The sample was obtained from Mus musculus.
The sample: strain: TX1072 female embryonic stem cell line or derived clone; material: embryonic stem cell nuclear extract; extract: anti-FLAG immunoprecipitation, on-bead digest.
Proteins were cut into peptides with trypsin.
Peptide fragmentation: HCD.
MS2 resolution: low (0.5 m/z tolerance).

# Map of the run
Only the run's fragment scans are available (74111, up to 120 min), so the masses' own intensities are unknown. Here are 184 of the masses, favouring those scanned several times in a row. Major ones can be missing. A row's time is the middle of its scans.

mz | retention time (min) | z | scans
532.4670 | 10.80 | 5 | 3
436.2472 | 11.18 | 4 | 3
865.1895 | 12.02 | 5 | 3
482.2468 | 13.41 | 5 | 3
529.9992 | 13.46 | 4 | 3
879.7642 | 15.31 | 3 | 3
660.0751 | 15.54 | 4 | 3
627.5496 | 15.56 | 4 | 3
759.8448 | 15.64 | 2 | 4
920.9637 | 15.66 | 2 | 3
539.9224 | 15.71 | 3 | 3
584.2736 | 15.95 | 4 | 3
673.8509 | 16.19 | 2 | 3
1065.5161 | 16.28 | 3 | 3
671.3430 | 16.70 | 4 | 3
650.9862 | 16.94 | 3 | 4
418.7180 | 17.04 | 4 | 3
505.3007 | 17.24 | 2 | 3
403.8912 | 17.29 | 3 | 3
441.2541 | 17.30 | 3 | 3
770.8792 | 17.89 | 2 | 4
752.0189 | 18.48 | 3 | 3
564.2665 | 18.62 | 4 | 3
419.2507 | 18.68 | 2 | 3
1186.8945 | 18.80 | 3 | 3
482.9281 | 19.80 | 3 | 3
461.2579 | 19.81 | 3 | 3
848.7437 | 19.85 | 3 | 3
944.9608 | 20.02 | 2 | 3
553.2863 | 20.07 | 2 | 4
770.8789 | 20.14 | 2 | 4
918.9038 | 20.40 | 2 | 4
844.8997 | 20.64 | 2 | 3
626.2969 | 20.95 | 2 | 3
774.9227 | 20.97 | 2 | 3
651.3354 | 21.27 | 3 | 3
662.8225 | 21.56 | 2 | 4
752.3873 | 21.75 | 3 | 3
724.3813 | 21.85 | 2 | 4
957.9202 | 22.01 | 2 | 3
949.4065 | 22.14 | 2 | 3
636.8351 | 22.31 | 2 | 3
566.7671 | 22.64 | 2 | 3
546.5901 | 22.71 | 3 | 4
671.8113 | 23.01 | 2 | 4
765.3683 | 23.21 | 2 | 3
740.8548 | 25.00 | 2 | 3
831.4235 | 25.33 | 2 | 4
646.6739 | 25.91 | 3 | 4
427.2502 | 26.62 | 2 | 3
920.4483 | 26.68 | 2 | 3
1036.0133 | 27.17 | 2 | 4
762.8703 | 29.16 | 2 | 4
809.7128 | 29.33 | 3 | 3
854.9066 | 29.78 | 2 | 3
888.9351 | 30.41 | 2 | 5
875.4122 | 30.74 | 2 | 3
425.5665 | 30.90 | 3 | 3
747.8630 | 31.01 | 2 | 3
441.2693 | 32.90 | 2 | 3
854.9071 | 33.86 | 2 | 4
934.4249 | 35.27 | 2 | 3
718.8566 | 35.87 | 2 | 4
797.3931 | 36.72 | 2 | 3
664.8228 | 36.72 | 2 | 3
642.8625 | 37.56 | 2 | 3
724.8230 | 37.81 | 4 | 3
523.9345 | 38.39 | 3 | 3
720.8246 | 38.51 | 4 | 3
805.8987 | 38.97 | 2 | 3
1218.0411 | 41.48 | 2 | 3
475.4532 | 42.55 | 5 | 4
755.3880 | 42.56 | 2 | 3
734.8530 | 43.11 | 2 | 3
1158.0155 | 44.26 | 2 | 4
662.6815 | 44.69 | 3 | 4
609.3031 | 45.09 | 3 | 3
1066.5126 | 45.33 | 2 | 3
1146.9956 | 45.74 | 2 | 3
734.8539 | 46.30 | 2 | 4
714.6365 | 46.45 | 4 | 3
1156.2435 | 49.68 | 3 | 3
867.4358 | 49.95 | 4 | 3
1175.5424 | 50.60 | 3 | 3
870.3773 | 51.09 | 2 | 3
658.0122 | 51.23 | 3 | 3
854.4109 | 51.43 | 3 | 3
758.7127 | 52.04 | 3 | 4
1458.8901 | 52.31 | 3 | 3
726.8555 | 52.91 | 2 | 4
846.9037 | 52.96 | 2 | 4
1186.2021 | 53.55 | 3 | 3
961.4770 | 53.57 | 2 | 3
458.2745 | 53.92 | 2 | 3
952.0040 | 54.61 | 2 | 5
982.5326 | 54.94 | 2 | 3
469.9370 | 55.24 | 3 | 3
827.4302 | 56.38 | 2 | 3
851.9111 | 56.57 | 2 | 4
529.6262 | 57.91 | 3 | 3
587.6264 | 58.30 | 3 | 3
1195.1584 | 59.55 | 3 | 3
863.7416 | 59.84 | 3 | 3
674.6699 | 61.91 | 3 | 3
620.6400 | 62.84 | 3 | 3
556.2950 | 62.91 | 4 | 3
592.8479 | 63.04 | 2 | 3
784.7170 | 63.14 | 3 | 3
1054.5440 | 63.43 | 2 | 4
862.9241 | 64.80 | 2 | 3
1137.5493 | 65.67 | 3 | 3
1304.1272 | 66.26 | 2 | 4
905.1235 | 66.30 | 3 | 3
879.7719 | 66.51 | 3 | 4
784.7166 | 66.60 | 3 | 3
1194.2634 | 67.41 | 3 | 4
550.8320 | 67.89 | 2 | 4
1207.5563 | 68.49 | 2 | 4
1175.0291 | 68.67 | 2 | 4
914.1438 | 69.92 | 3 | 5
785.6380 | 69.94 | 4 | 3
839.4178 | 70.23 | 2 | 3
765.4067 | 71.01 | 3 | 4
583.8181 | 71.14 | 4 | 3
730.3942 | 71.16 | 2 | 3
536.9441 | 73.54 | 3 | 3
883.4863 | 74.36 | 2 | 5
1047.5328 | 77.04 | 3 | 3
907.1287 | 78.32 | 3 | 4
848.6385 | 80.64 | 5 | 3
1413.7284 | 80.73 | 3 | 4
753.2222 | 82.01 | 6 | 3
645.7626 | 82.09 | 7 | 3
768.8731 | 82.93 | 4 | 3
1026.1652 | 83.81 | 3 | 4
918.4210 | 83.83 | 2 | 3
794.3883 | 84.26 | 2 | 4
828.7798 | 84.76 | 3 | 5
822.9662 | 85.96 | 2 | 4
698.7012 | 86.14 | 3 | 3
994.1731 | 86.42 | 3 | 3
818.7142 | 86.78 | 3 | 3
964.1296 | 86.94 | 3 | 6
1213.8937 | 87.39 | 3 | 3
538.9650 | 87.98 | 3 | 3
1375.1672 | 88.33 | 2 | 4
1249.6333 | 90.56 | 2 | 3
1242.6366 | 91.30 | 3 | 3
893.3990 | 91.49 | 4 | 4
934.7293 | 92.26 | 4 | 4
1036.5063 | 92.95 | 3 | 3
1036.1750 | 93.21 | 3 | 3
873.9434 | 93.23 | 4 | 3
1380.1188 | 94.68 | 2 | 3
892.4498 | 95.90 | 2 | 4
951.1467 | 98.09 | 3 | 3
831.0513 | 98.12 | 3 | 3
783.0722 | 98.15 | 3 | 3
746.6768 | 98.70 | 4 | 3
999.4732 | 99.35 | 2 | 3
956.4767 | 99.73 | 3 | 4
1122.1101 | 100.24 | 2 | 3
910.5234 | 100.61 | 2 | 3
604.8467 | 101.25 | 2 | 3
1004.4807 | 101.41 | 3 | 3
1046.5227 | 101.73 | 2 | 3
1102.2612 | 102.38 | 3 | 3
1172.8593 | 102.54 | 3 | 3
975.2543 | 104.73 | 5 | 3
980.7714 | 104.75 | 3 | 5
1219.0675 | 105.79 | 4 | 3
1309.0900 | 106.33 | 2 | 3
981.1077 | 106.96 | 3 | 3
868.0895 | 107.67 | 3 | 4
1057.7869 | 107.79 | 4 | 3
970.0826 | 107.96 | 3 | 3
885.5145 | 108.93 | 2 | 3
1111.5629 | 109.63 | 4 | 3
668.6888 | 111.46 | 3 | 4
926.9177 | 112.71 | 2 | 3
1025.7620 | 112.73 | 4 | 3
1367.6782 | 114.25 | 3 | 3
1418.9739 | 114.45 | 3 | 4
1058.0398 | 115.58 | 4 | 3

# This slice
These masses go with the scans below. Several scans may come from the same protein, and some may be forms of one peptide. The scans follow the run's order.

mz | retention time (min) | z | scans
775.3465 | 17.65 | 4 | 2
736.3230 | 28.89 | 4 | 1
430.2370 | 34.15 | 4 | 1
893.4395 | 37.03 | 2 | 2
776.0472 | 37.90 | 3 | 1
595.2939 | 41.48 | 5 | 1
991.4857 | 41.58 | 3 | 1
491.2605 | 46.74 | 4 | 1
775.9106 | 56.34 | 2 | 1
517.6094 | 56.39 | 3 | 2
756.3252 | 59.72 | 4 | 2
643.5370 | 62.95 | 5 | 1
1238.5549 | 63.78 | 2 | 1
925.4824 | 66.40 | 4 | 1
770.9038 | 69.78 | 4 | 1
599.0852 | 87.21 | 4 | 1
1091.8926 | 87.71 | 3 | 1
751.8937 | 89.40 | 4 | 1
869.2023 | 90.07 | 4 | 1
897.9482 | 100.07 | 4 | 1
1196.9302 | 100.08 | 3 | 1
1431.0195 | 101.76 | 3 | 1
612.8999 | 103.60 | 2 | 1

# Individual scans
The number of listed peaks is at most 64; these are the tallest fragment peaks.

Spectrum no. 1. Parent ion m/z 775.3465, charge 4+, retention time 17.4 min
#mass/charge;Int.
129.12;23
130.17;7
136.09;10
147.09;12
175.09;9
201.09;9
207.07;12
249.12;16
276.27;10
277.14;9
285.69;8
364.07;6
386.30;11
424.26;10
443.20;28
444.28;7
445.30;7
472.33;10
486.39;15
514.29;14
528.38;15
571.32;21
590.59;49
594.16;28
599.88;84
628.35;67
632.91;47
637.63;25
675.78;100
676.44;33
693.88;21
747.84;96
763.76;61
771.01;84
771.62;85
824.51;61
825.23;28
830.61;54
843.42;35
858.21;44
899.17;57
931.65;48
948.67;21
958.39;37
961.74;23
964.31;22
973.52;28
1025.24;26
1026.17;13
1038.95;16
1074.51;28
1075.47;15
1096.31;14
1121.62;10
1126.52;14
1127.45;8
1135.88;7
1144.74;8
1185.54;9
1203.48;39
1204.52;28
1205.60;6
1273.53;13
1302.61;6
Proposed sequence: RAGAGDEADDERSELSHVETDTEGGAGPGGR
Chance of being right: 99%
Also possible: -
Protein: Rho GTPase-activating protein 23 (Arhgap23, Q69ZH9)
Ion assignments:
* 129.12 = a1
* 175.09 = y1
* 207.07 = b5(2+)
* 386.30 = y4
* 443.20 = y5
* 444.28 = y5 isotope
* 514.29 = y6
* 528.38 = b6
* 571.32 = y7
* 590.59 = y18(3+)
* 599.88 = b17(3+)
* 628.35 = y8
* 632.91 = b18(3+)
* 675.78 = b19(3+)
* 747.84 = b21(3+)
* 763.76 = y16(2+)
* 771.01 = prec-18(4+)
* 824.51 = b23(3+)
* 830.61 = b16(2+)
* 843.42 = b9
* 899.17 = b17(2+)
* 948.67 = b18(2+)
* 958.39 = b10
* 973.52 = y11
* 1074.51 = y12
* 1075.47 = y12 isotope
* 1185.54 = y13-18
* 1203.48 = y13
* 1204.52 = y13 isotope
* 1302.61 = y14

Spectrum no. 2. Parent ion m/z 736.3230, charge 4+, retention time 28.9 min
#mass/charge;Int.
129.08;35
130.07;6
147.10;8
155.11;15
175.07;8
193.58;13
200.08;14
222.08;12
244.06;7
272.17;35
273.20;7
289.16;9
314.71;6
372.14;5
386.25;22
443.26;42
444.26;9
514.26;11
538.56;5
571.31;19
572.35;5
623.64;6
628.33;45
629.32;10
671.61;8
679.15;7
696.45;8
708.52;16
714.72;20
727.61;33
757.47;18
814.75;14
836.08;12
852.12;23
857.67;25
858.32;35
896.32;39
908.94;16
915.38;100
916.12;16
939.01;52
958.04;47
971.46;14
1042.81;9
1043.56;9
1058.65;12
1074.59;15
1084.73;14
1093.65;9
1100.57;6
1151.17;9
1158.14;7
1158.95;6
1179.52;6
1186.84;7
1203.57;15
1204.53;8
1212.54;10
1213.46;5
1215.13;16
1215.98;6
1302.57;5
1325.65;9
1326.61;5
Against scan 1, this peptide measures about 156.09 Da lighter. Shared peaks include scan 1's y4, y5, y6, y7, y8, y12, y13 and y14. Shifted by that mass, divided by the ion's charge: that scan's b6 to 372.14 (b5 here), b19(3+) to 623.64 (b18(3+) here).
Proposed sequence: AGAGDEADDERSELSHVETDTEGGAGPGGR
Chance of being right: 99%
Also possible: -
Protein: Rho GTPase-activating protein 23 (Arhgap23, Q69ZH9)
Ion assignments:
* 129.08 = b2
* 175.07 = y1
* 193.58 = y4(2+)
* 200.08 = b3
* 222.08 = y5(2+)
* 272.17 = y3-17
* 289.16 = y3
* 314.71 = y8(2+)
* 372.14 = b5
* 386.25 = y4
* 443.26 = y5
* 444.26 = y5 isotope
* 514.26 = y6
* 571.31 = y7
* 623.64 = b18(3+)
* 628.33 = y8
* 629.32 = y8 isotope
* 671.61 = y20(3+)
* 714.72 = y21(3+)
* 757.47 = y9
* 814.75 = y24(3+)
* 858.32 = y10
* 896.32 = y26(3+)
* 915.38 = y27(3+)
* 939.01 = y28(3+)
* 958.04 = y29(3+)
* 1042.81 = b20(2+)
* 1074.59 = y12
* 1093.65 = b21(2+)
* 1158.14 = b22(2+)
* 1186.84 = b23(2+)
* 1203.57 = y13
* 1204.53 = y13 isotope
* 1212.54 = y24-18(2+)
* 1215.13 = b24(2+)
* 1302.57 = y14

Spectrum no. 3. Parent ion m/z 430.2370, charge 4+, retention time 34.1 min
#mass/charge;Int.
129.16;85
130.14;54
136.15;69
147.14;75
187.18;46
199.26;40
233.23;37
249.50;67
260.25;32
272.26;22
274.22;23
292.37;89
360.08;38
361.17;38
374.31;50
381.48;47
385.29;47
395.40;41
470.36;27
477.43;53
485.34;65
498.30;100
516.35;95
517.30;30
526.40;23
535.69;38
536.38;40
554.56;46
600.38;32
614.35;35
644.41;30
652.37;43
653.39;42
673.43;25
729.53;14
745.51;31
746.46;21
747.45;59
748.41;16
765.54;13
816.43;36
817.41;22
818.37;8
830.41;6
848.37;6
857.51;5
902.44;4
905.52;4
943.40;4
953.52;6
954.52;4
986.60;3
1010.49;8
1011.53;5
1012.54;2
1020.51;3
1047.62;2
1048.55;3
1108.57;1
Proposed sequence: LIRDLPGHYYETLK
Chance of being right: 99%
Also possible: -
Protein: Rho GTPase-activating protein 23 (Arhgap23, Q69ZH9)
Ion assignments:
* 129.16 = y1-18
* 136.15 = imm(Y)
* 147.14 = y1
* 199.26 = a2
* 260.25 = y2
* 361.17 = y3
* 470.36 = a4
* 477.43 = y7(2+)
* 498.30 = b4
* 535.69 = y13(3+)
* 554.56 = y9(2+)
* 765.54 = b7
* 816.43 = y6
* 817.41 = y6 isotope
* 902.44 = b8
* 953.52 = y7
* 954.52 = y7 isotope
* 1010.49 = y8
* 1011.53 = y8 isotope
* 1047.62 = b9-18
* 1048.55 = b9-17

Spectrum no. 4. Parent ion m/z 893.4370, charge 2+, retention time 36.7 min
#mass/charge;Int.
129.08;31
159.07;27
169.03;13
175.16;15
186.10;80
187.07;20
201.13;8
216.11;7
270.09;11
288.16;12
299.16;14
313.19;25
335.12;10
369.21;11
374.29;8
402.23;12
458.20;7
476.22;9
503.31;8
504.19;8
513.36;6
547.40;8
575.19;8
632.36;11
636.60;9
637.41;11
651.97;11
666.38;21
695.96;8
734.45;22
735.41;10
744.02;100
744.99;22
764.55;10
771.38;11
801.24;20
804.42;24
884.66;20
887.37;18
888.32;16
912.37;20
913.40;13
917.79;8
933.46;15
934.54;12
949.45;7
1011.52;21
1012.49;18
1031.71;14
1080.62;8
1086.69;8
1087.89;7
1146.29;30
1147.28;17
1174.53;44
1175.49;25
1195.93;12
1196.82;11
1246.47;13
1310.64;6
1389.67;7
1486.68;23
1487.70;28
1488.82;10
Proposed sequence: GQIPSKYVMDQEFSR via the M+1 peak
Chance of being right: 99%
Also possible: -
Protein: Disks large homolog 5 (Dlg5, E9Q9R9)
Ion assignments:
* 169.03 = b2-17
* 175.16 = y1
* 186.10 = b2
* 299.16 = b3
* 651.97 = y10(2+)
* 666.38 = y5
* 744.02 = y12(2+)
* 912.37 = y7
* 913.40 = y7 isotope
* 1011.52 = y8
* 1174.53 = y9
* 1175.49 = y9 isotope
* 1389.67 = y11
* 1486.68 = y12

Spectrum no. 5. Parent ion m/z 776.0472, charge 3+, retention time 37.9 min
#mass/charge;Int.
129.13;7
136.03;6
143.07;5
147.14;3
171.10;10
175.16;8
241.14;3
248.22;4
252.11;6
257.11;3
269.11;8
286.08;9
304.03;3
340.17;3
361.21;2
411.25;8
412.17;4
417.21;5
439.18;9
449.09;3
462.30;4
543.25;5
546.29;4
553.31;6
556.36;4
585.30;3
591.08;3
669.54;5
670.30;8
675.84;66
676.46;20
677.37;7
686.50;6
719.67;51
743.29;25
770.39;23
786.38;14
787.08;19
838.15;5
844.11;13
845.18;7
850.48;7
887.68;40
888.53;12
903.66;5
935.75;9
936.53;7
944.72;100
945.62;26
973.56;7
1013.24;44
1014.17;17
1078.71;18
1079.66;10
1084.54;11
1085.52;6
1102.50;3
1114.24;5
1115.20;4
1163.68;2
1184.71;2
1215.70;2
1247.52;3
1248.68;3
Proposed sequence: VAMHNSDLSRLEQLGEENQR
Chance of being right: 99%
Also possible: -
Protein: Disks large homolog 5 (Dlg5, E9Q9R9)
Ion assignments:
* 143.07 = a2
* 171.10 = b2
* 175.16 = y1
* 286.08 = y2-17
* 411.25 = a4
* 417.21 = y3
* 439.18 = b4
* 546.29 = y4
* 553.31 = b5
* 556.36 = b10(2+)
* 675.84 = y17(3+)
* 686.50 = y11(2+)
* 719.67 = y18(3+)
* 743.29 = y19(3+)
* 770.39 = prec-18(3+)
* 786.38 = y13(2+)
* 844.11 = y14(2+)
* 850.48 = b8-18
* 887.68 = y15(2+)
* 935.75 = y16-18(2+) or y16-17(2+)
* 944.72 = y16(2+)
* 973.56 = y8
* 1013.24 = y17(2+)
* 1078.71 = y18(2+)
* 1084.54 = y9-18
* 1102.50 = y9
* 1114.24 = y19(2+)
* 1215.70 = y10

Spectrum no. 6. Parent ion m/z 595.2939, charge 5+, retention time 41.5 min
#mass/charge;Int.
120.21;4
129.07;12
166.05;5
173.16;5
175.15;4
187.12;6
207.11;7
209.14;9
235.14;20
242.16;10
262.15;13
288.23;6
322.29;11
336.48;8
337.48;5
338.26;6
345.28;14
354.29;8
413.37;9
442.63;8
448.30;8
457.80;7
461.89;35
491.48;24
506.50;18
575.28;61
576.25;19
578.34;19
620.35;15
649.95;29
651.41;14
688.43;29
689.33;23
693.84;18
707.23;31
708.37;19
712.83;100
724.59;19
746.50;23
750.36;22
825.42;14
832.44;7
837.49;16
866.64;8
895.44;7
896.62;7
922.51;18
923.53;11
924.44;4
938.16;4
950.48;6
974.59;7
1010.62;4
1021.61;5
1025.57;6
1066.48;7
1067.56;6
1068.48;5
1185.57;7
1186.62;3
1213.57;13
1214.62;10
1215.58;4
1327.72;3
Proposed sequence: AHLDNSSLGMSQPRPSPGAFPHLPSESR
Chance of being right: 99%
Also possible: -
Protein: Rho GTPase-activating protein 23 (Arhgap23, Q69ZH9)
Ion assignments:
* 120.21 = imm(F)
* 175.15 = y1
* 209.14 = b2
* 262.15 = y2
* 288.23 = y5(2+)
* 322.29 = b3
* 413.37 = y7(2+)
* 448.30 = b9(2+)
* 461.89 = y8(2+)
* 575.28 = y5
* 576.25 = y5 isotope
* 578.34 = y16(3+)
* 620.35 = b6-18
* 649.95 = y18(3+)
* 688.43 = y6
* 707.23 = b7-18
* 712.83 = y20(3+)
* 750.36 = y21(3+)
* 825.42 = y7
* 866.64 = y16(2+)
* 895.44 = b9
* 922.51 = y8
* 923.53 = y8 isotope
* 1213.57 = a12

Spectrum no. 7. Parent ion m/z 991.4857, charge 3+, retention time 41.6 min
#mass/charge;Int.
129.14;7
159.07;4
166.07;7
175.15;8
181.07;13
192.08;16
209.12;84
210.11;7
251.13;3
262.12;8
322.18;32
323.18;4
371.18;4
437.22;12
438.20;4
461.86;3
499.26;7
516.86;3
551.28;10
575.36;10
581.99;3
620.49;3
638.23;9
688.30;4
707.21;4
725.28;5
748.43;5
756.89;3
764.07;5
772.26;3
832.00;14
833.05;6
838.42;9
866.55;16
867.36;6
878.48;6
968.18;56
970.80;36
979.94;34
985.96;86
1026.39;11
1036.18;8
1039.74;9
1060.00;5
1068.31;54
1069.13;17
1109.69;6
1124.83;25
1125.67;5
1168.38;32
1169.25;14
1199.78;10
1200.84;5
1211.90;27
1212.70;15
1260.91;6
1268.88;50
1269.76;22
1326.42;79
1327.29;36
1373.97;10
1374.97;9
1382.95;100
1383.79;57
The same neutral mass as scan 6, in a different charge state and at about the same time. Recurring here: that scan's b2, b3, y1, y2, y5, y6, y8(2+) and y16(2+).
Proposed sequence: AHLDNSSLGMSQPRPSPGAFPHLPSESR
Chance of being right: 99%
Also possible: -
Protein: Rho GTPase-activating protein 23 (Arhgap23, Q69ZH9)
Ion assignments:
* 175.15 = y1
* 181.07 = a2
* 192.08 = b2-17
* 209.12 = b2
* 262.12 = y2
* 322.18 = b3
* 437.22 = b4
* 438.20 = b4 isotope
* 461.86 = y8(2+)
* 551.28 = b5
* 575.36 = y5
* 638.23 = b6
* 688.30 = y6
* 707.21 = b7-18
* 725.28 = b7
* 838.42 = b8
* 866.55 = y16(2+)
* 968.18 = y27(3+)
* 1026.39 = b10
* 1039.74 = y19(2+)
* 1068.31 = y20(2+)
* 1124.83 = y21(2+)
* 1168.38 = y22(2+)
* 1199.78 = b23(2+)
* 1211.90 = y23(2+)
* 1268.88 = y24(2+)
* 1326.42 = y25(2+)
* 1382.95 = y26(2+)

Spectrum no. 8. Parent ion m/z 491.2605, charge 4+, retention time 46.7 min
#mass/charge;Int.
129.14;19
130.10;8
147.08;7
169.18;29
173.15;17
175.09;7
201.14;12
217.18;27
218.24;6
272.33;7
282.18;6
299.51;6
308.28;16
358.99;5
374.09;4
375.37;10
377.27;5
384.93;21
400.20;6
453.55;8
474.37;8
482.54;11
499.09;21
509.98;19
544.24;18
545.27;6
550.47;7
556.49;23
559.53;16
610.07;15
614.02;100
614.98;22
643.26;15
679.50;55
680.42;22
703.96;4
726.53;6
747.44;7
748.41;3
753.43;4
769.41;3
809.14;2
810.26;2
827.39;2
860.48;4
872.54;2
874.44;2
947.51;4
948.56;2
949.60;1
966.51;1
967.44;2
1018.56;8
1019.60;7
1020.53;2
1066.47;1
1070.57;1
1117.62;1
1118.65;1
Proposed sequence: SGHFDVTTVASIKEITEK
Chance of being right: 99%
Also possible: -
Protein: Disks large homolog 5 (Dlg5, E9Q9R9)
Ion assignments:
* 129.14 = y1-18
* 147.08 = y1
* 282.18 = b3
* 377.27 = y3
* 474.37 = y8(2+)
* 499.09 = b10-18(2+)
* 509.98 = y9(2+)
* 544.24 = b5
* 545.27 = b5 isotope
* 550.47 = y10-18(2+)
* 559.53 = y10(2+)
* 610.07 = y11(2+)
* 643.26 = b6
* 747.44 = y6
* 748.41 = y6 isotope
* 827.39 = b8-18
* 860.48 = y7
* 947.51 = y8
* 948.56 = y8 isotope
* 1018.56 = y9
* 1117.62 = y10

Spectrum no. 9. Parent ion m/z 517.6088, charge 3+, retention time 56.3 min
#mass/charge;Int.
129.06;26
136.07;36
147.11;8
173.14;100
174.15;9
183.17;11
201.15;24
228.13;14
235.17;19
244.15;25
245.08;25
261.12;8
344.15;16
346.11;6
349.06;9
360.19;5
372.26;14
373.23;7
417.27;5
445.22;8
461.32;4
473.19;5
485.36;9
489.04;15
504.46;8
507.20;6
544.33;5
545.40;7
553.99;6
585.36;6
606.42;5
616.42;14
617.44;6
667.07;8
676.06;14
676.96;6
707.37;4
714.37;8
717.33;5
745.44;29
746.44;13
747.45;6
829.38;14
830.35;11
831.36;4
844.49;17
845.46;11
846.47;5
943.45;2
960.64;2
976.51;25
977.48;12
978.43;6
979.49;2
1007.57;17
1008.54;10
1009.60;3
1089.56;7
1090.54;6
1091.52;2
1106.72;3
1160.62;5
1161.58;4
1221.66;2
Proposed sequence: TVEDVYVEMLKPK
Chance of being right: 99%
Also possible: -
Protein: Disks large homolog 5 (Dlg5, E9Q9R9)
Ion assignments:
* 129.06 = y1-18
* 136.07 = imm(Y)
* 147.11 = y1
* 173.14 = a2
* 183.17 = b2-18
* 201.15 = b2
* 244.15 = y2
* 372.26 = y3
* 417.27 = a4
* 445.22 = b4
* 485.36 = y4
* 504.46 = y8(2+)
* 544.33 = b5
* 553.99 = y9(2+)
* 616.42 = y5
* 617.44 = y5 isotope
* 667.07 = y11-18(2+)
* 676.06 = y11(2+)
* 707.37 = b6
* 745.44 = y6
* 746.44 = y6 isotope
* 844.49 = y7
* 845.46 = y7 isotope
* 1007.57 = y8
* 1008.54 = y8 isotope
* 1106.72 = y9
* 1221.66 = y10

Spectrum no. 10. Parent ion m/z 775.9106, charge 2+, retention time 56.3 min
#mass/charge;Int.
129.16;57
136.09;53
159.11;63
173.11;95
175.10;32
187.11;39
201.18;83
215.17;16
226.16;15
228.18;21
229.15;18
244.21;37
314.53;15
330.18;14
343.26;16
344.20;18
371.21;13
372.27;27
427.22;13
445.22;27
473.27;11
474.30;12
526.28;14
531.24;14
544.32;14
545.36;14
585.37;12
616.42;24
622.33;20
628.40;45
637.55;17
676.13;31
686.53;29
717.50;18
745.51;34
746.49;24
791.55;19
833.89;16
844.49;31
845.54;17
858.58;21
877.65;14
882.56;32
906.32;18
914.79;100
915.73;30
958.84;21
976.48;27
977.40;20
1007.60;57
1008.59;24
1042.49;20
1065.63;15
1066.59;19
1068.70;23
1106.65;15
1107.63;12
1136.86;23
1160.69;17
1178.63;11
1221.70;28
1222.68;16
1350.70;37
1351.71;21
Same neutral mass as scan 9, at another charge and at about the same time. Recurring here: scan 9's y3, y5, y6, y7, y8, y9, y10 and y11(2+).
Proposed sequence: TVEDVYVEMLKPK
Chance of being right: 99%
Also possible: -
Protein: Disks large homolog 5 (Dlg5, E9Q9R9)
Ion assignments:
* 129.16 = y1-18
* 136.09 = imm(Y)
* 173.11 = a2
* 201.18 = b2
* 226.16 = y2-18
* 244.21 = y2
* 330.18 = b3
* 372.27 = y3
* 427.22 = b4-18
* 445.22 = b4
* 526.28 = b5-18
* 544.32 = b5
* 616.42 = y5
* 676.13 = y11(2+)
* 745.51 = y6
* 844.49 = y7
* 845.54 = y7 isotope
* 1007.60 = y8
* 1008.59 = y8 isotope
* 1066.59 = b9
* 1106.65 = y9
* 1107.63 = y9 isotope
* 1221.70 = y10
* 1222.68 = y10 isotope
* 1350.70 = y11
* 1351.71 = y11 isotope

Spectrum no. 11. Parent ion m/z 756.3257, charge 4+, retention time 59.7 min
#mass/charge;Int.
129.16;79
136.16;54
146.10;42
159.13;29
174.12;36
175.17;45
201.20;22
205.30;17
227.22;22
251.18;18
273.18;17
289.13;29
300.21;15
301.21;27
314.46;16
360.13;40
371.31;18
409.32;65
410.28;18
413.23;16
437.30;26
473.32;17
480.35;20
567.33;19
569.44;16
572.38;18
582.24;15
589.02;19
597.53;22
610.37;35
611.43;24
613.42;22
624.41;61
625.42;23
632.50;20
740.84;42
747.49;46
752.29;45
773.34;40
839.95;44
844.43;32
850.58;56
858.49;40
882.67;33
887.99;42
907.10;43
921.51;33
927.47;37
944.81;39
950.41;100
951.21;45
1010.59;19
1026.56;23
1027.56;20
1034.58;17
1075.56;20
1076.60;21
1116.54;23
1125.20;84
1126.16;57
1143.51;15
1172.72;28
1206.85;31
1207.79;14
Proposed sequence: unidentified

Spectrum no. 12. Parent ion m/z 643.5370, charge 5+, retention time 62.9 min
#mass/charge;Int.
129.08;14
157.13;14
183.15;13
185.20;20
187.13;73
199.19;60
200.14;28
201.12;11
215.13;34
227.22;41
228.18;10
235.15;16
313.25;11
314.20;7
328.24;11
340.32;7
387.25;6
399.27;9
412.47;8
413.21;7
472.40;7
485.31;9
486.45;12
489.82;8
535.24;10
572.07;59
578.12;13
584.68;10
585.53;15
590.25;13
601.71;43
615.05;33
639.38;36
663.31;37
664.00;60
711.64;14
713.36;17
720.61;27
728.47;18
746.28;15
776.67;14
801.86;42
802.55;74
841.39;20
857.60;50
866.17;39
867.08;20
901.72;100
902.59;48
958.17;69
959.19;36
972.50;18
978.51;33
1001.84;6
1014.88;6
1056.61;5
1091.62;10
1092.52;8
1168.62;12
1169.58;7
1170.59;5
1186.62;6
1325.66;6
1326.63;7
Proposed sequence: LIIGQQCDTITILAQYNPHIHQLNSHSR
Chance of being right: 99%
Also possible: -
Protein: Disks large homolog 5 (Dlg5, E9Q9R9)
Ion assignments:
* 157.13 = y1-18
* 199.19 = a2
* 227.22 = b2
* 340.32 = b3
* 399.27 = y3
* 486.45 = y4
* 489.82 = y8(2+)
* 601.71 = y15(3+)
* 615.05 = y10(2+)
* 639.38 = y16(3+)
* 663.31 = y11(2+)
* 713.36 = y6
* 720.61 = y12(2+)
* 728.47 = a7
* 801.86 = y13(2+)
* 841.39 = y7
* 866.17 = y14(2+)
* 901.72 = y15(2+)
* 958.17 = y16(2+)
* 972.50 = b9
* 978.51 = y8
* 1014.88 = y17(2+)
* 1091.62 = y9
* 1092.52 = y9 isotope
* 1168.62 = b11-18
* 1186.62 = b11
* 1325.66 = y11

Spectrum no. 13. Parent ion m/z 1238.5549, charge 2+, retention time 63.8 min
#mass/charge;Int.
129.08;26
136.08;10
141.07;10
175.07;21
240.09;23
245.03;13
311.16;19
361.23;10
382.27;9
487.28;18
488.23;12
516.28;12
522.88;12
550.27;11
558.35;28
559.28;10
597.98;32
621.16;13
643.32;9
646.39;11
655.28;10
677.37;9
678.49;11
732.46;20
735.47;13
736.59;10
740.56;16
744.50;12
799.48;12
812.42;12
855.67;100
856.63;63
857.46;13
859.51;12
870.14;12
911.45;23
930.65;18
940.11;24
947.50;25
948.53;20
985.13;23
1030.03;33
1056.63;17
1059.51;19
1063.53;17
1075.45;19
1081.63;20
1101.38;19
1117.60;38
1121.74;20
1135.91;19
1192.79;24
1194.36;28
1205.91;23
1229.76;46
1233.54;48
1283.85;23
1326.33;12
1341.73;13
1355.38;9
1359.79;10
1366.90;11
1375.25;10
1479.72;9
Proposed sequence: SFFTDGSLDSWGTSEDADAPSKR
Chance of being right: 99%
Also possible: -
Protein: Rho GTPase-activating protein 23 (Arhgap23, Q69ZH9)
Ion assignments:
* 175.07 = y1
* 382.27 = b3
* 487.28 = y4
* 558.35 = y5
* 559.28 = y5 isotope
* 655.28 = b6
* 744.50 = y7
* 859.51 = y8
* 911.45 = y17(2+)
* 940.11 = y18(2+)
* 1075.45 = y10
* 1121.74 = y21(2+)
* 1229.76 = prec-18(2+)
* 1233.54 = y12

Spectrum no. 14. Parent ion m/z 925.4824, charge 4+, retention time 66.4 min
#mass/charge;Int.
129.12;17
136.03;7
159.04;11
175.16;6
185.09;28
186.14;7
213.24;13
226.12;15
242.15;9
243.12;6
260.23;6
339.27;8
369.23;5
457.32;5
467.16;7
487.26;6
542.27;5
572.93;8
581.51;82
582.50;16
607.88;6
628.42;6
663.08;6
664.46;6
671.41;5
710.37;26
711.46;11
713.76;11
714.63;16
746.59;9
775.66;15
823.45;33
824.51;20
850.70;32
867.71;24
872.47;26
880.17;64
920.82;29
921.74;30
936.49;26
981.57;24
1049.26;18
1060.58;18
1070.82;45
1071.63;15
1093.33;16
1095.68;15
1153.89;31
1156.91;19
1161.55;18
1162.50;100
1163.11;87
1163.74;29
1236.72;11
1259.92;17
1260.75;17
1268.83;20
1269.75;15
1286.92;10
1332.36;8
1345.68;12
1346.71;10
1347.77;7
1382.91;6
Proposed sequence: LVPLEHGEIHTSLINGRPSADDPSPQLLEFTSAR via the M+2 peak
Chance of being right: 80%
Also possible: LVPLEHGEIHTSLIN[Deamidated]GRPSADDPSPQLLEFTSAR via the M+1 peak (prob. 5%)
A deamidated peptide is hard to tell from a heavier isotope of the unmodified one.
Protein: Laminin subunit alpha-1 (Lama1, P19137)
Ion assignments, assuming the first:
* 175.16 = y1
* 185.09 = a2
* 213.24 = b2
* 581.51 = y10(2+) or y5
* 663.08 = y18(3+)
* 671.41 = b6-18
* 710.37 = y6
* 711.46 = y6 isotope
* 746.59 = b21(3+) or b7
* 823.45 = y7
* 824.51 = y7 isotope
* 867.71 = y16(2+)
* 920.82 = prec-18(4+)
* 936.49 = y8
* 1049.26 = y29(3+)
* 1161.55 = y10
* 1162.50 = y32(3+)
* 1268.83 = b24(2+)
* 1286.92 = y24(2+)
* 1345.68 = y12
* 1346.71 = y12 isotope

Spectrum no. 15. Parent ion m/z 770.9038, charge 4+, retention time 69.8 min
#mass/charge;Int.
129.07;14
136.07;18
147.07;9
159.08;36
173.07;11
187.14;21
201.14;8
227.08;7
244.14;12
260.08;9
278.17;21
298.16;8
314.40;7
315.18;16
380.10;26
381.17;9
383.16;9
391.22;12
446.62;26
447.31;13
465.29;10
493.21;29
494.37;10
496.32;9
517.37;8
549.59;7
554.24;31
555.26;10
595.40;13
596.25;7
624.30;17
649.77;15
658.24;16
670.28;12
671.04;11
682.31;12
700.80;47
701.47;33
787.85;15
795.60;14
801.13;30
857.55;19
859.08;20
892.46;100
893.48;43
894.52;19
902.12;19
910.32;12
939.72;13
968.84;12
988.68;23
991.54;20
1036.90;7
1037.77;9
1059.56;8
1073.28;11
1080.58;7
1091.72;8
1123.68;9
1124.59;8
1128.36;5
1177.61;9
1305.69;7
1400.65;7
Proposed sequence: SVQMAPLVHDIQSQQLGASVVPLSPDHAR
Chance of being right: 99%
Also possible: -
Protein: TEX13 family member D (Tex13d, A0A0G2JGA3)
Ion assignments:
* 159.08 = a2
* 187.14 = b2
* 315.18 = b3
* 383.16 = y3
* 496.32 = y9(2+)
* 517.37 = b5
* 595.40 = y5
* 682.31 = y6
* 700.80 = y14-18(2+) or y20-18(3+)
* 892.46 = y8
* 893.48 = y8 isotope
* 991.54 = y9
* 1059.56 = y20(2+)
* 1128.36 = y21(2+)
* 1177.61 = y11
* 1305.69 = y13

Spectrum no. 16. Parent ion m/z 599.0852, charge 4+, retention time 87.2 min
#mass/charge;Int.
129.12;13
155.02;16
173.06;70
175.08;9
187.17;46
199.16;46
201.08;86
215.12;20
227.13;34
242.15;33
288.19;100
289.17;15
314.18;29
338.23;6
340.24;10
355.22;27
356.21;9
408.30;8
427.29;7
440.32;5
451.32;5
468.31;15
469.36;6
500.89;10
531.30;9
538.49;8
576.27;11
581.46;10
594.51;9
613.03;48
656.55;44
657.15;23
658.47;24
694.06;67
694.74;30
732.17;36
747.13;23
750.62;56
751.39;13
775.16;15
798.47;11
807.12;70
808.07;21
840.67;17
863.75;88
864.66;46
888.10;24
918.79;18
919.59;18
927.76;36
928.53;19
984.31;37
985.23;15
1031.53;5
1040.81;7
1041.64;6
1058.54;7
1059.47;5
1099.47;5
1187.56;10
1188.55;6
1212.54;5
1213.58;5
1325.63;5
Proposed sequence: AELLLQLLLAKEQDHFQDLR
Chance of being right: 99%
Also possible: -
Protein: Disks large homolog 5 (Dlg5, E9Q9R9)
Ion assignments:
* 173.06 = a2
* 175.08 = y1
* 201.08 = b2
* 288.19 = y2
* 314.18 = b3
* 408.30 = y6(2+)
* 427.29 = b4
* 500.89 = y12(3+)
* 531.30 = y4
* 538.49 = y13(3+)
* 576.27 = y14(3+)
* 656.55 = y16(3+)
* 658.47 = y10(2+)
* 694.06 = y11(2+)
* 732.17 = y18(3+) or b13(2+)
* 750.62 = y12(2+)
* 775.16 = y19(3+)
* 807.12 = y13(2+)
* 863.75 = y14(2+)
* 927.76 = y15(2+)
* 984.31 = y16(2+)
* 1031.53 = y17-18(2+)
* 1040.81 = y17(2+)
* 1058.54 = y8
* 1059.47 = y8 isotope
* 1187.56 = y9
* 1188.55 = y9 isotope

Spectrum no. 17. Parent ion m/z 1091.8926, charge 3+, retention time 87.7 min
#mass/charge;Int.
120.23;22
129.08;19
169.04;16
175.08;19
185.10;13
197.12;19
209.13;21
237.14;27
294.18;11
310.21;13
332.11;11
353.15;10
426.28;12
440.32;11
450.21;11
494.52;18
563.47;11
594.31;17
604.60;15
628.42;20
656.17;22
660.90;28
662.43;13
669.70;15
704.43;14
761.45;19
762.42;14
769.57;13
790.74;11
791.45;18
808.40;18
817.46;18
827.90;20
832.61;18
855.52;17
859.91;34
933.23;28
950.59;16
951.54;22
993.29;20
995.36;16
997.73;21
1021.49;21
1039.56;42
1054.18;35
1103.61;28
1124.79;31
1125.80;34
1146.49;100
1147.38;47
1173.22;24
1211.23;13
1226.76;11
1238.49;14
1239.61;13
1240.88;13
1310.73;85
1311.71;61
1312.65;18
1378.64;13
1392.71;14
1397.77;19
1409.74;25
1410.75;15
Proposed sequence: HVPASAVVSSAMNSAPVLGTSPSSPTFTFALSR
Chance of being right: 90%
Also possible: -
Protein: Rho GTPase-activating protein 23 (Arhgap23, Q69ZH9)
Ion assignments:
* 120.23 = imm(F)
* 175.08 = y1
* 209.13 = a2
* 237.14 = b2
* 662.43 = b7
* 761.45 = b8
* 859.91 = b18(2+)
* 933.23 = y18(2+)
* 1039.56 = y9
* 1125.80 = y22-18(2+)
* 1310.73 = y12
* 1311.71 = y12 isotope
* 1392.71 = b15-17
* 1397.77 = y13
* 1409.74 = b15
* 1410.75 = b15 isotope

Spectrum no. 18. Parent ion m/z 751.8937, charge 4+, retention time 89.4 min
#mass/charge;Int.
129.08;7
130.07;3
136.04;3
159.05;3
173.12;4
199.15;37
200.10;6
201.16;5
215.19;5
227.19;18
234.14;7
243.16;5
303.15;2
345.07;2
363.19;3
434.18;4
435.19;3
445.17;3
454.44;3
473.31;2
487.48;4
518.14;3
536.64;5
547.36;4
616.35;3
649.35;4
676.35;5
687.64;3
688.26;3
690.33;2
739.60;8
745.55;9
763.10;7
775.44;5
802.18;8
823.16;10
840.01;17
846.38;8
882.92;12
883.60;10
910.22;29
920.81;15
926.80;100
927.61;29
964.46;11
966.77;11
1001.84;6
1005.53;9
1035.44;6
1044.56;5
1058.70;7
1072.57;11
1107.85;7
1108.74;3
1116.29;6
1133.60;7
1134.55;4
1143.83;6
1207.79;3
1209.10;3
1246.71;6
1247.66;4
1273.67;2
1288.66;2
Proposed sequence: LIMSERDQVISELDKLQTEVELAESK via the M+1 peak
Chance of being right: 90%
Also possible: LIMSERDQVISELDKLQ[Deamidated]TEVELAESK (prob. 5%)
A deamidated peptide is hard to tell from a heavier isotope of the unmodified one.
Protein: Disks large homolog 5 (Dlg5, E9Q9R9)
Ion assignments, assuming the first:
* 129.08 = y1-18
* 199.15 = a2
* 227.19 = b2
* 234.14 = y2
* 363.19 = y3
* 434.18 = y4
* 445.17 = b4
* 547.36 = y5
* 676.35 = y6
* 745.55 = y13(2+)
* 775.44 = y7
* 802.18 = y14(2+)
* 882.92 = y23(3+)
* 910.22 = y16(2+)
* 920.81 = y24-18(3+) or y24-17(3+)
* 926.80 = y24(3+)
* 964.46 = y25(3+)
* 966.77 = y17(2+)
* 1005.53 = y9
* 1044.56 = a9
* 1072.57 = b9
* 1133.60 = y10
* 1134.55 = y10 isotope
* 1246.71 = y11
* 1247.66 = y11 isotope

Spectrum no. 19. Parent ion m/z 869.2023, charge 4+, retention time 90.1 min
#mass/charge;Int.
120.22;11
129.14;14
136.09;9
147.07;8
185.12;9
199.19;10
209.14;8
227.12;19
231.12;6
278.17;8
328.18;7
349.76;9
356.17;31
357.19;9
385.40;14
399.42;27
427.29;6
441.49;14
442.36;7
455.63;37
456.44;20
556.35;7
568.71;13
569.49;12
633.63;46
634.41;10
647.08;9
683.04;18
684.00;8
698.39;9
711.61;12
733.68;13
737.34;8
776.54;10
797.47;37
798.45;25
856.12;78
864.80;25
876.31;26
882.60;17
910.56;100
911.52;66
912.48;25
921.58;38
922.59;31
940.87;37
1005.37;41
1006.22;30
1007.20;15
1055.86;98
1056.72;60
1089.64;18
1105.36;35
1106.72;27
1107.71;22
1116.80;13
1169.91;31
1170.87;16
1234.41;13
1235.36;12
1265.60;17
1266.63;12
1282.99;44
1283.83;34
Proposed sequence: AHFRGEVLPEEVTEESLEESVGKPLYLIFR
Chance of being right: 99%
Also possible: -
Protein: Integrator complex subunit 3 (Ints3, Q7TPD0)
Ion assignments:
* 120.22 = imm(F)
* 136.09 = imm(Y)
* 209.14 = b2
* 328.18 = a3
* 349.76 = b6(2+)
* 356.17 = b3
* 357.19 = b3 isotope
* 399.42 = b7(2+)
* 633.63 = b11(2+)
* 647.08 = y11(2+)
* 683.04 = b12(2+)
* 698.39 = b6
* 711.61 = y12(2+) or y5
* 733.68 = b13(2+)
* 737.34 = y19(3+)
* 797.47 = b7
* 864.80 = prec-18(4+)
* 876.31 = y15(2+)
* 910.56 = b8
* 911.52 = b8 isotope
* 921.58 = y7
* 940.87 = y16(2+)
* 1005.37 = y17(2+)
* 1055.86 = y18(2+)
* 1089.64 = y9-17 or y28(3+)
* 1105.36 = y19(2+)
* 1106.72 = y9
* 1107.71 = y9 isotope
* 1169.91 = y20(2+)
* 1234.41 = y21(2+)
* 1265.60 = b11
* 1266.63 = b11 isotope
* 1282.99 = y22(2+)

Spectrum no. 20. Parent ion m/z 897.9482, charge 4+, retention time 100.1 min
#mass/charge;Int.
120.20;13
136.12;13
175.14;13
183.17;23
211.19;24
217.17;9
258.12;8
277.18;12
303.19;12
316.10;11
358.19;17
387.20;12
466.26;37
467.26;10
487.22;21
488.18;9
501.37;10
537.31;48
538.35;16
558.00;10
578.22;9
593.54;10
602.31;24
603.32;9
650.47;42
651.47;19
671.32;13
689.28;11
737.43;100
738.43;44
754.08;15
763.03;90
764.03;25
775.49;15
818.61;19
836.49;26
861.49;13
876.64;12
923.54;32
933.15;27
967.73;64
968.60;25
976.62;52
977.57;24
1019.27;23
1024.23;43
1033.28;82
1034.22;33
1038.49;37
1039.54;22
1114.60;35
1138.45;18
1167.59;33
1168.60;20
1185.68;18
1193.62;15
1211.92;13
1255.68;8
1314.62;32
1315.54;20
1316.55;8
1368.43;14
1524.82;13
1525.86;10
Proposed sequence: SGSKDGKDLLALDTFSNDSIPLFEDSVSLAYQR
Chance of being right: 99%
Also possible: -
Protein: Disks large homolog 5 (Dlg5, E9Q9R9)
Ion assignments:
* 120.20 = imm(F)
* 136.12 = imm(Y)
* 175.14 = y1
* 303.19 = y2
* 466.26 = y3
* 467.26 = y3 isotope
* 501.37 = b10(2+)
* 537.31 = y4
* 538.35 = y4 isotope
* 593.54 = b12(2+)
* 650.47 = y5
* 651.47 = y5 isotope
* 689.28 = b20(3+)
* 737.43 = y6
* 738.43 = y6 isotope
* 763.03 = y13(2+)
* 818.61 = b16(2+)
* 836.49 = y7
* 923.54 = y8
* 933.15 = b18(2+)
* 967.73 = b19-18(2+)
* 976.62 = b19(2+)
* 1024.23 = b20-18(2+)
* 1033.28 = b20(2+)
* 1038.49 = y9
* 1039.54 = y9 isotope
* 1138.45 = b22(2+)
* 1167.59 = y10
* 1185.68 = b12
* 1193.62 = y21-18(2+)
* 1211.92 = b23(2+)
* 1314.62 = y11
* 1315.54 = y11 isotope
* 1368.43 = b26-18(2+)
* 1524.82 = y13
* 1525.86 = y13 isotope

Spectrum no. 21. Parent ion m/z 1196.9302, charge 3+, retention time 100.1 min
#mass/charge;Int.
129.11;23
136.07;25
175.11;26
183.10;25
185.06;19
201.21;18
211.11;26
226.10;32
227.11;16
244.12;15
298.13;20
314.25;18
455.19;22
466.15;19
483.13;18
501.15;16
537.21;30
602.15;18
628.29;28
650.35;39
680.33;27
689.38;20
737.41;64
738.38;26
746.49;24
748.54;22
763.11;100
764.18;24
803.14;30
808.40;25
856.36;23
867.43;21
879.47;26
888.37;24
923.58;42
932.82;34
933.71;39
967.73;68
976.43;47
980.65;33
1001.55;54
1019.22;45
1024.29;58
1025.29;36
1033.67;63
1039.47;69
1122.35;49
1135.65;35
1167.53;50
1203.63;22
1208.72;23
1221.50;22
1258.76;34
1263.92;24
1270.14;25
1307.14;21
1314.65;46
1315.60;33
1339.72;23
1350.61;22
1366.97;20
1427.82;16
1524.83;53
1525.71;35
Same neutral mass as scan 20, at another charge and at about the same time. Recurring here: that scan's y4, y5, y6, y8, y10, y11, y13 and y13(2+).
Proposed sequence: SGSKDGKDLLALDTFSNDSIPLFEDSVSLAYQR
Chance of being right: 90%
Also possible: -
Protein: Disks large homolog 5 (Dlg5, E9Q9R9)
Ion assignments:
* 136.07 = imm(Y)
* 175.11 = y1
* 466.15 = y3
* 501.15 = b10(2+)
* 537.21 = y4
* 650.35 = y5
* 689.38 = b20(3+)
* 737.41 = y6
* 738.38 = y6 isotope
* 763.11 = y13(2+)
* 808.40 = b23(3+)
* 888.37 = b9
* 923.58 = y8
* 932.82 = b18(2+)
* 976.43 = b19(2+)
* 980.65 = b28(3+)
* 1001.55 = b10
* 1167.53 = y10
* 1314.65 = y11
* 1315.60 = y11 isotope
* 1427.82 = y12
* 1524.83 = y13
* 1525.71 = y13 isotope

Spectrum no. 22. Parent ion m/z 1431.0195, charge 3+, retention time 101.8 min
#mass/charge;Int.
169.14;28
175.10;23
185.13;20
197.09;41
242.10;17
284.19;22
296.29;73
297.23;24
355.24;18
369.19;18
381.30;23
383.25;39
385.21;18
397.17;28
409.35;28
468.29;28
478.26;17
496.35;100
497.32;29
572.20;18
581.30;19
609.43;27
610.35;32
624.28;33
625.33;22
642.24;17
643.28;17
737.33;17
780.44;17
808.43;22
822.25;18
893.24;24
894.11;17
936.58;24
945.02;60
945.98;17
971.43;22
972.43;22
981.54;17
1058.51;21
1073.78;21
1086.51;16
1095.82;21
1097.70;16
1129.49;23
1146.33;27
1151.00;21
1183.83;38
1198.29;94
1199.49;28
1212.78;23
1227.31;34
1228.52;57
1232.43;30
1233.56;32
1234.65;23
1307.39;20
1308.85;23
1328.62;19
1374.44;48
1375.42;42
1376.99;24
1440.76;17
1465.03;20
Proposed sequence: ISPVVIPAQCLEEQECVPAIGELSPEGQ[Deamidated]EWSPYSPGHASR
Chance of being right: 65%
Also possible: ISPVVIPAQCLEEQECVPAIGELSPEGQEWSPYSPGHASR via the M+1 peak (prob. 5%)
A deamidated peptide is hard to tell from a heavier isotope of the unmodified one.
Protein: Disks large homolog 5 (Dlg5, E9Q9R9), if the peptide is right
Ion assignments, assuming the first:
* 175.10 = y1
* 397.17 = b4
* 468.29 = a5
* 478.26 = b5-18
* 496.35 = b5
* 497.32 = b5 isotope
* 609.43 = b6
* 624.28 = y6
* 971.43 = y9
* 1058.51 = y10
* 1086.51 = y20(2+)
* 1227.31 = y23(2+)
* 1228.52 = y34(3+)
* 1233.56 = b12-17
* 1234.65 = b12-17 isotope

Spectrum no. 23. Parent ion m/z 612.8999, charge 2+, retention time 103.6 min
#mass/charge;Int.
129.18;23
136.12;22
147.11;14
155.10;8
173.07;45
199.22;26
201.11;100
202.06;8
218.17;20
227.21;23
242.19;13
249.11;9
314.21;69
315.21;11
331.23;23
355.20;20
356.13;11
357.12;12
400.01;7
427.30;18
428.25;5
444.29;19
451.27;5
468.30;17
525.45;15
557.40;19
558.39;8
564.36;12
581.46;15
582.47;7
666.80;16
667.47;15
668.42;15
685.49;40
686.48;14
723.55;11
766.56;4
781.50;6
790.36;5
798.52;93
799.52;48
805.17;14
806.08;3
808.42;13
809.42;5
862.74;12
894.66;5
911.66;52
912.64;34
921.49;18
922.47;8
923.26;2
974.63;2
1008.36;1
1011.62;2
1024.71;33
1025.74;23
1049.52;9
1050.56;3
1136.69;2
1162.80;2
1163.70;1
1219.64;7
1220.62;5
Relative to scan 16, this peptide measures about 1168.53 Da lighter. Recurring here: scan 16's b2, b3 and b4. Shifted by that mass, divided by the ion's charge: scan 16's y16(2+) to 400.01 (y7(2+) here).
Proposed sequence: AELLLQLLLAK
Chance of being right: 99%
Also possible: -
Protein: Disks large homolog 5 (Dlg5, E9Q9R9)
Ion assignments:
* 129.18 = y1-18
* 147.11 = y1
* 173.07 = a2
* 201.11 = b2
* 218.17 = y2
* 314.21 = b3
* 331.23 = y3
* 400.01 = y7(2+)
* 427.30 = b4
* 428.25 = b4 isotope
* 444.29 = y4
* 557.40 = y5
* 558.39 = y5 isotope
* 667.47 = y6-18
* 685.49 = y6
* 686.48 = y6 isotope
* 798.52 = y7
* 799.52 = y7 isotope
* 911.66 = y8
* 912.64 = y8 isotope
* 1024.71 = y9
* 1025.74 = y9 isotope

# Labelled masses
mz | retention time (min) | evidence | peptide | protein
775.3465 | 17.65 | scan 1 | RAGAGDEADDERSELSHVETDTEGGAGPGGR | Arhgap23
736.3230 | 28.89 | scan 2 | AGAGDEADDERSELSHVETDTEGGAGPGGR | Arhgap23
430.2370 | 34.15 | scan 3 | LIRDLPGHYYETLK | Arhgap23
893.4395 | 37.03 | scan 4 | GQIPSKYVMDQEFSR via the M+1 peak | Dlg5
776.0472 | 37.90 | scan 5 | VAMHNSDLSRLEQLGEENQR | Dlg5
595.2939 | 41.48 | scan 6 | AHLDNSSLGMSQPRPSPGAFPHLPSESR | Arhgap23
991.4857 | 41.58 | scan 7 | AHLDNSSLGMSQPRPSPGAFPHLPSESR | Arhgap23
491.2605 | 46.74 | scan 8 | SGHFDVTTVASIKEITEK | Dlg5
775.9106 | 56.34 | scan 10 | TVEDVYVEMLKPK | Dlg5
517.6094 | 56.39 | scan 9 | TVEDVYVEMLKPK | Dlg5
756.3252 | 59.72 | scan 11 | unlabelled | -
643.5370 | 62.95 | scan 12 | LIIGQQCDTITILAQYNPHIHQLNSHSR | Dlg5
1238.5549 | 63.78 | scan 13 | SFFTDGSLDSWGTSEDADAPSKR | Arhgap23
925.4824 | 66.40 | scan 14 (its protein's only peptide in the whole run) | LVPLEHGEIHTSLINGRPSADDPSPQLLEFTSAR via the M+2 peak (uncertain) | Lama1 (rests on one peptide)
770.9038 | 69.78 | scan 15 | SVQMAPLVHDIQSQQLGASVVPLSPDHAR | Tex13d
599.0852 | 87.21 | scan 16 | AELLLQLLLAKEQDHFQDLR | Dlg5
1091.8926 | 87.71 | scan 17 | HVPASAVVSSAMNSAPVLGTSPSSPTFTFALSR | Arhgap23
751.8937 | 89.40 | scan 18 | LIMSERDQVISELDKLQTEVELAESK via the M+1 peak | Dlg5
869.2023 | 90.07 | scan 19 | AHFRGEVLPEEVTEESLEESVGKPLYLIFR | Ints3
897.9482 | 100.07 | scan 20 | SGSKDGKDLLALDTFSNDSIPLFEDSVSLAYQR | Dlg5
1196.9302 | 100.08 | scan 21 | SGSKDGKDLLALDTFSNDSIPLFEDSVSLAYQR | Dlg5
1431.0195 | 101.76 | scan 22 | ISPVVIPAQCLEEQECVPAIGELSPEGQ[Deamidated]EWSPYSPGHASR (uncertain) | Dlg5, if the peptide is right
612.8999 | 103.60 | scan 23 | AELLLQLLLAK | Dlg5

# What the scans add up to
- Scans 1, 2, 3, 6, 7, 13 and 17: 6 peptides of Rho GTPase-activating protein 23 (Arhgap23, Q69ZH9). These scans cover residues 238-265, 559-591, 649-671, 1016-1029 and 1259-1289 of its 1483 residues.
- Scans 4, 5, 8, 9, 10, 12, 16, 18, 20, 21 and 23: 9 peptides of Disks large homolog 5 (Dlg5, E9Q9R9). These scans cover residues 53-72, 328-347, 434-459, 1412-1439, 1562-1574, 1652-1666, 1700-1732 and 1797-1814 of its 1921 residues. Scan 22 may belong here too.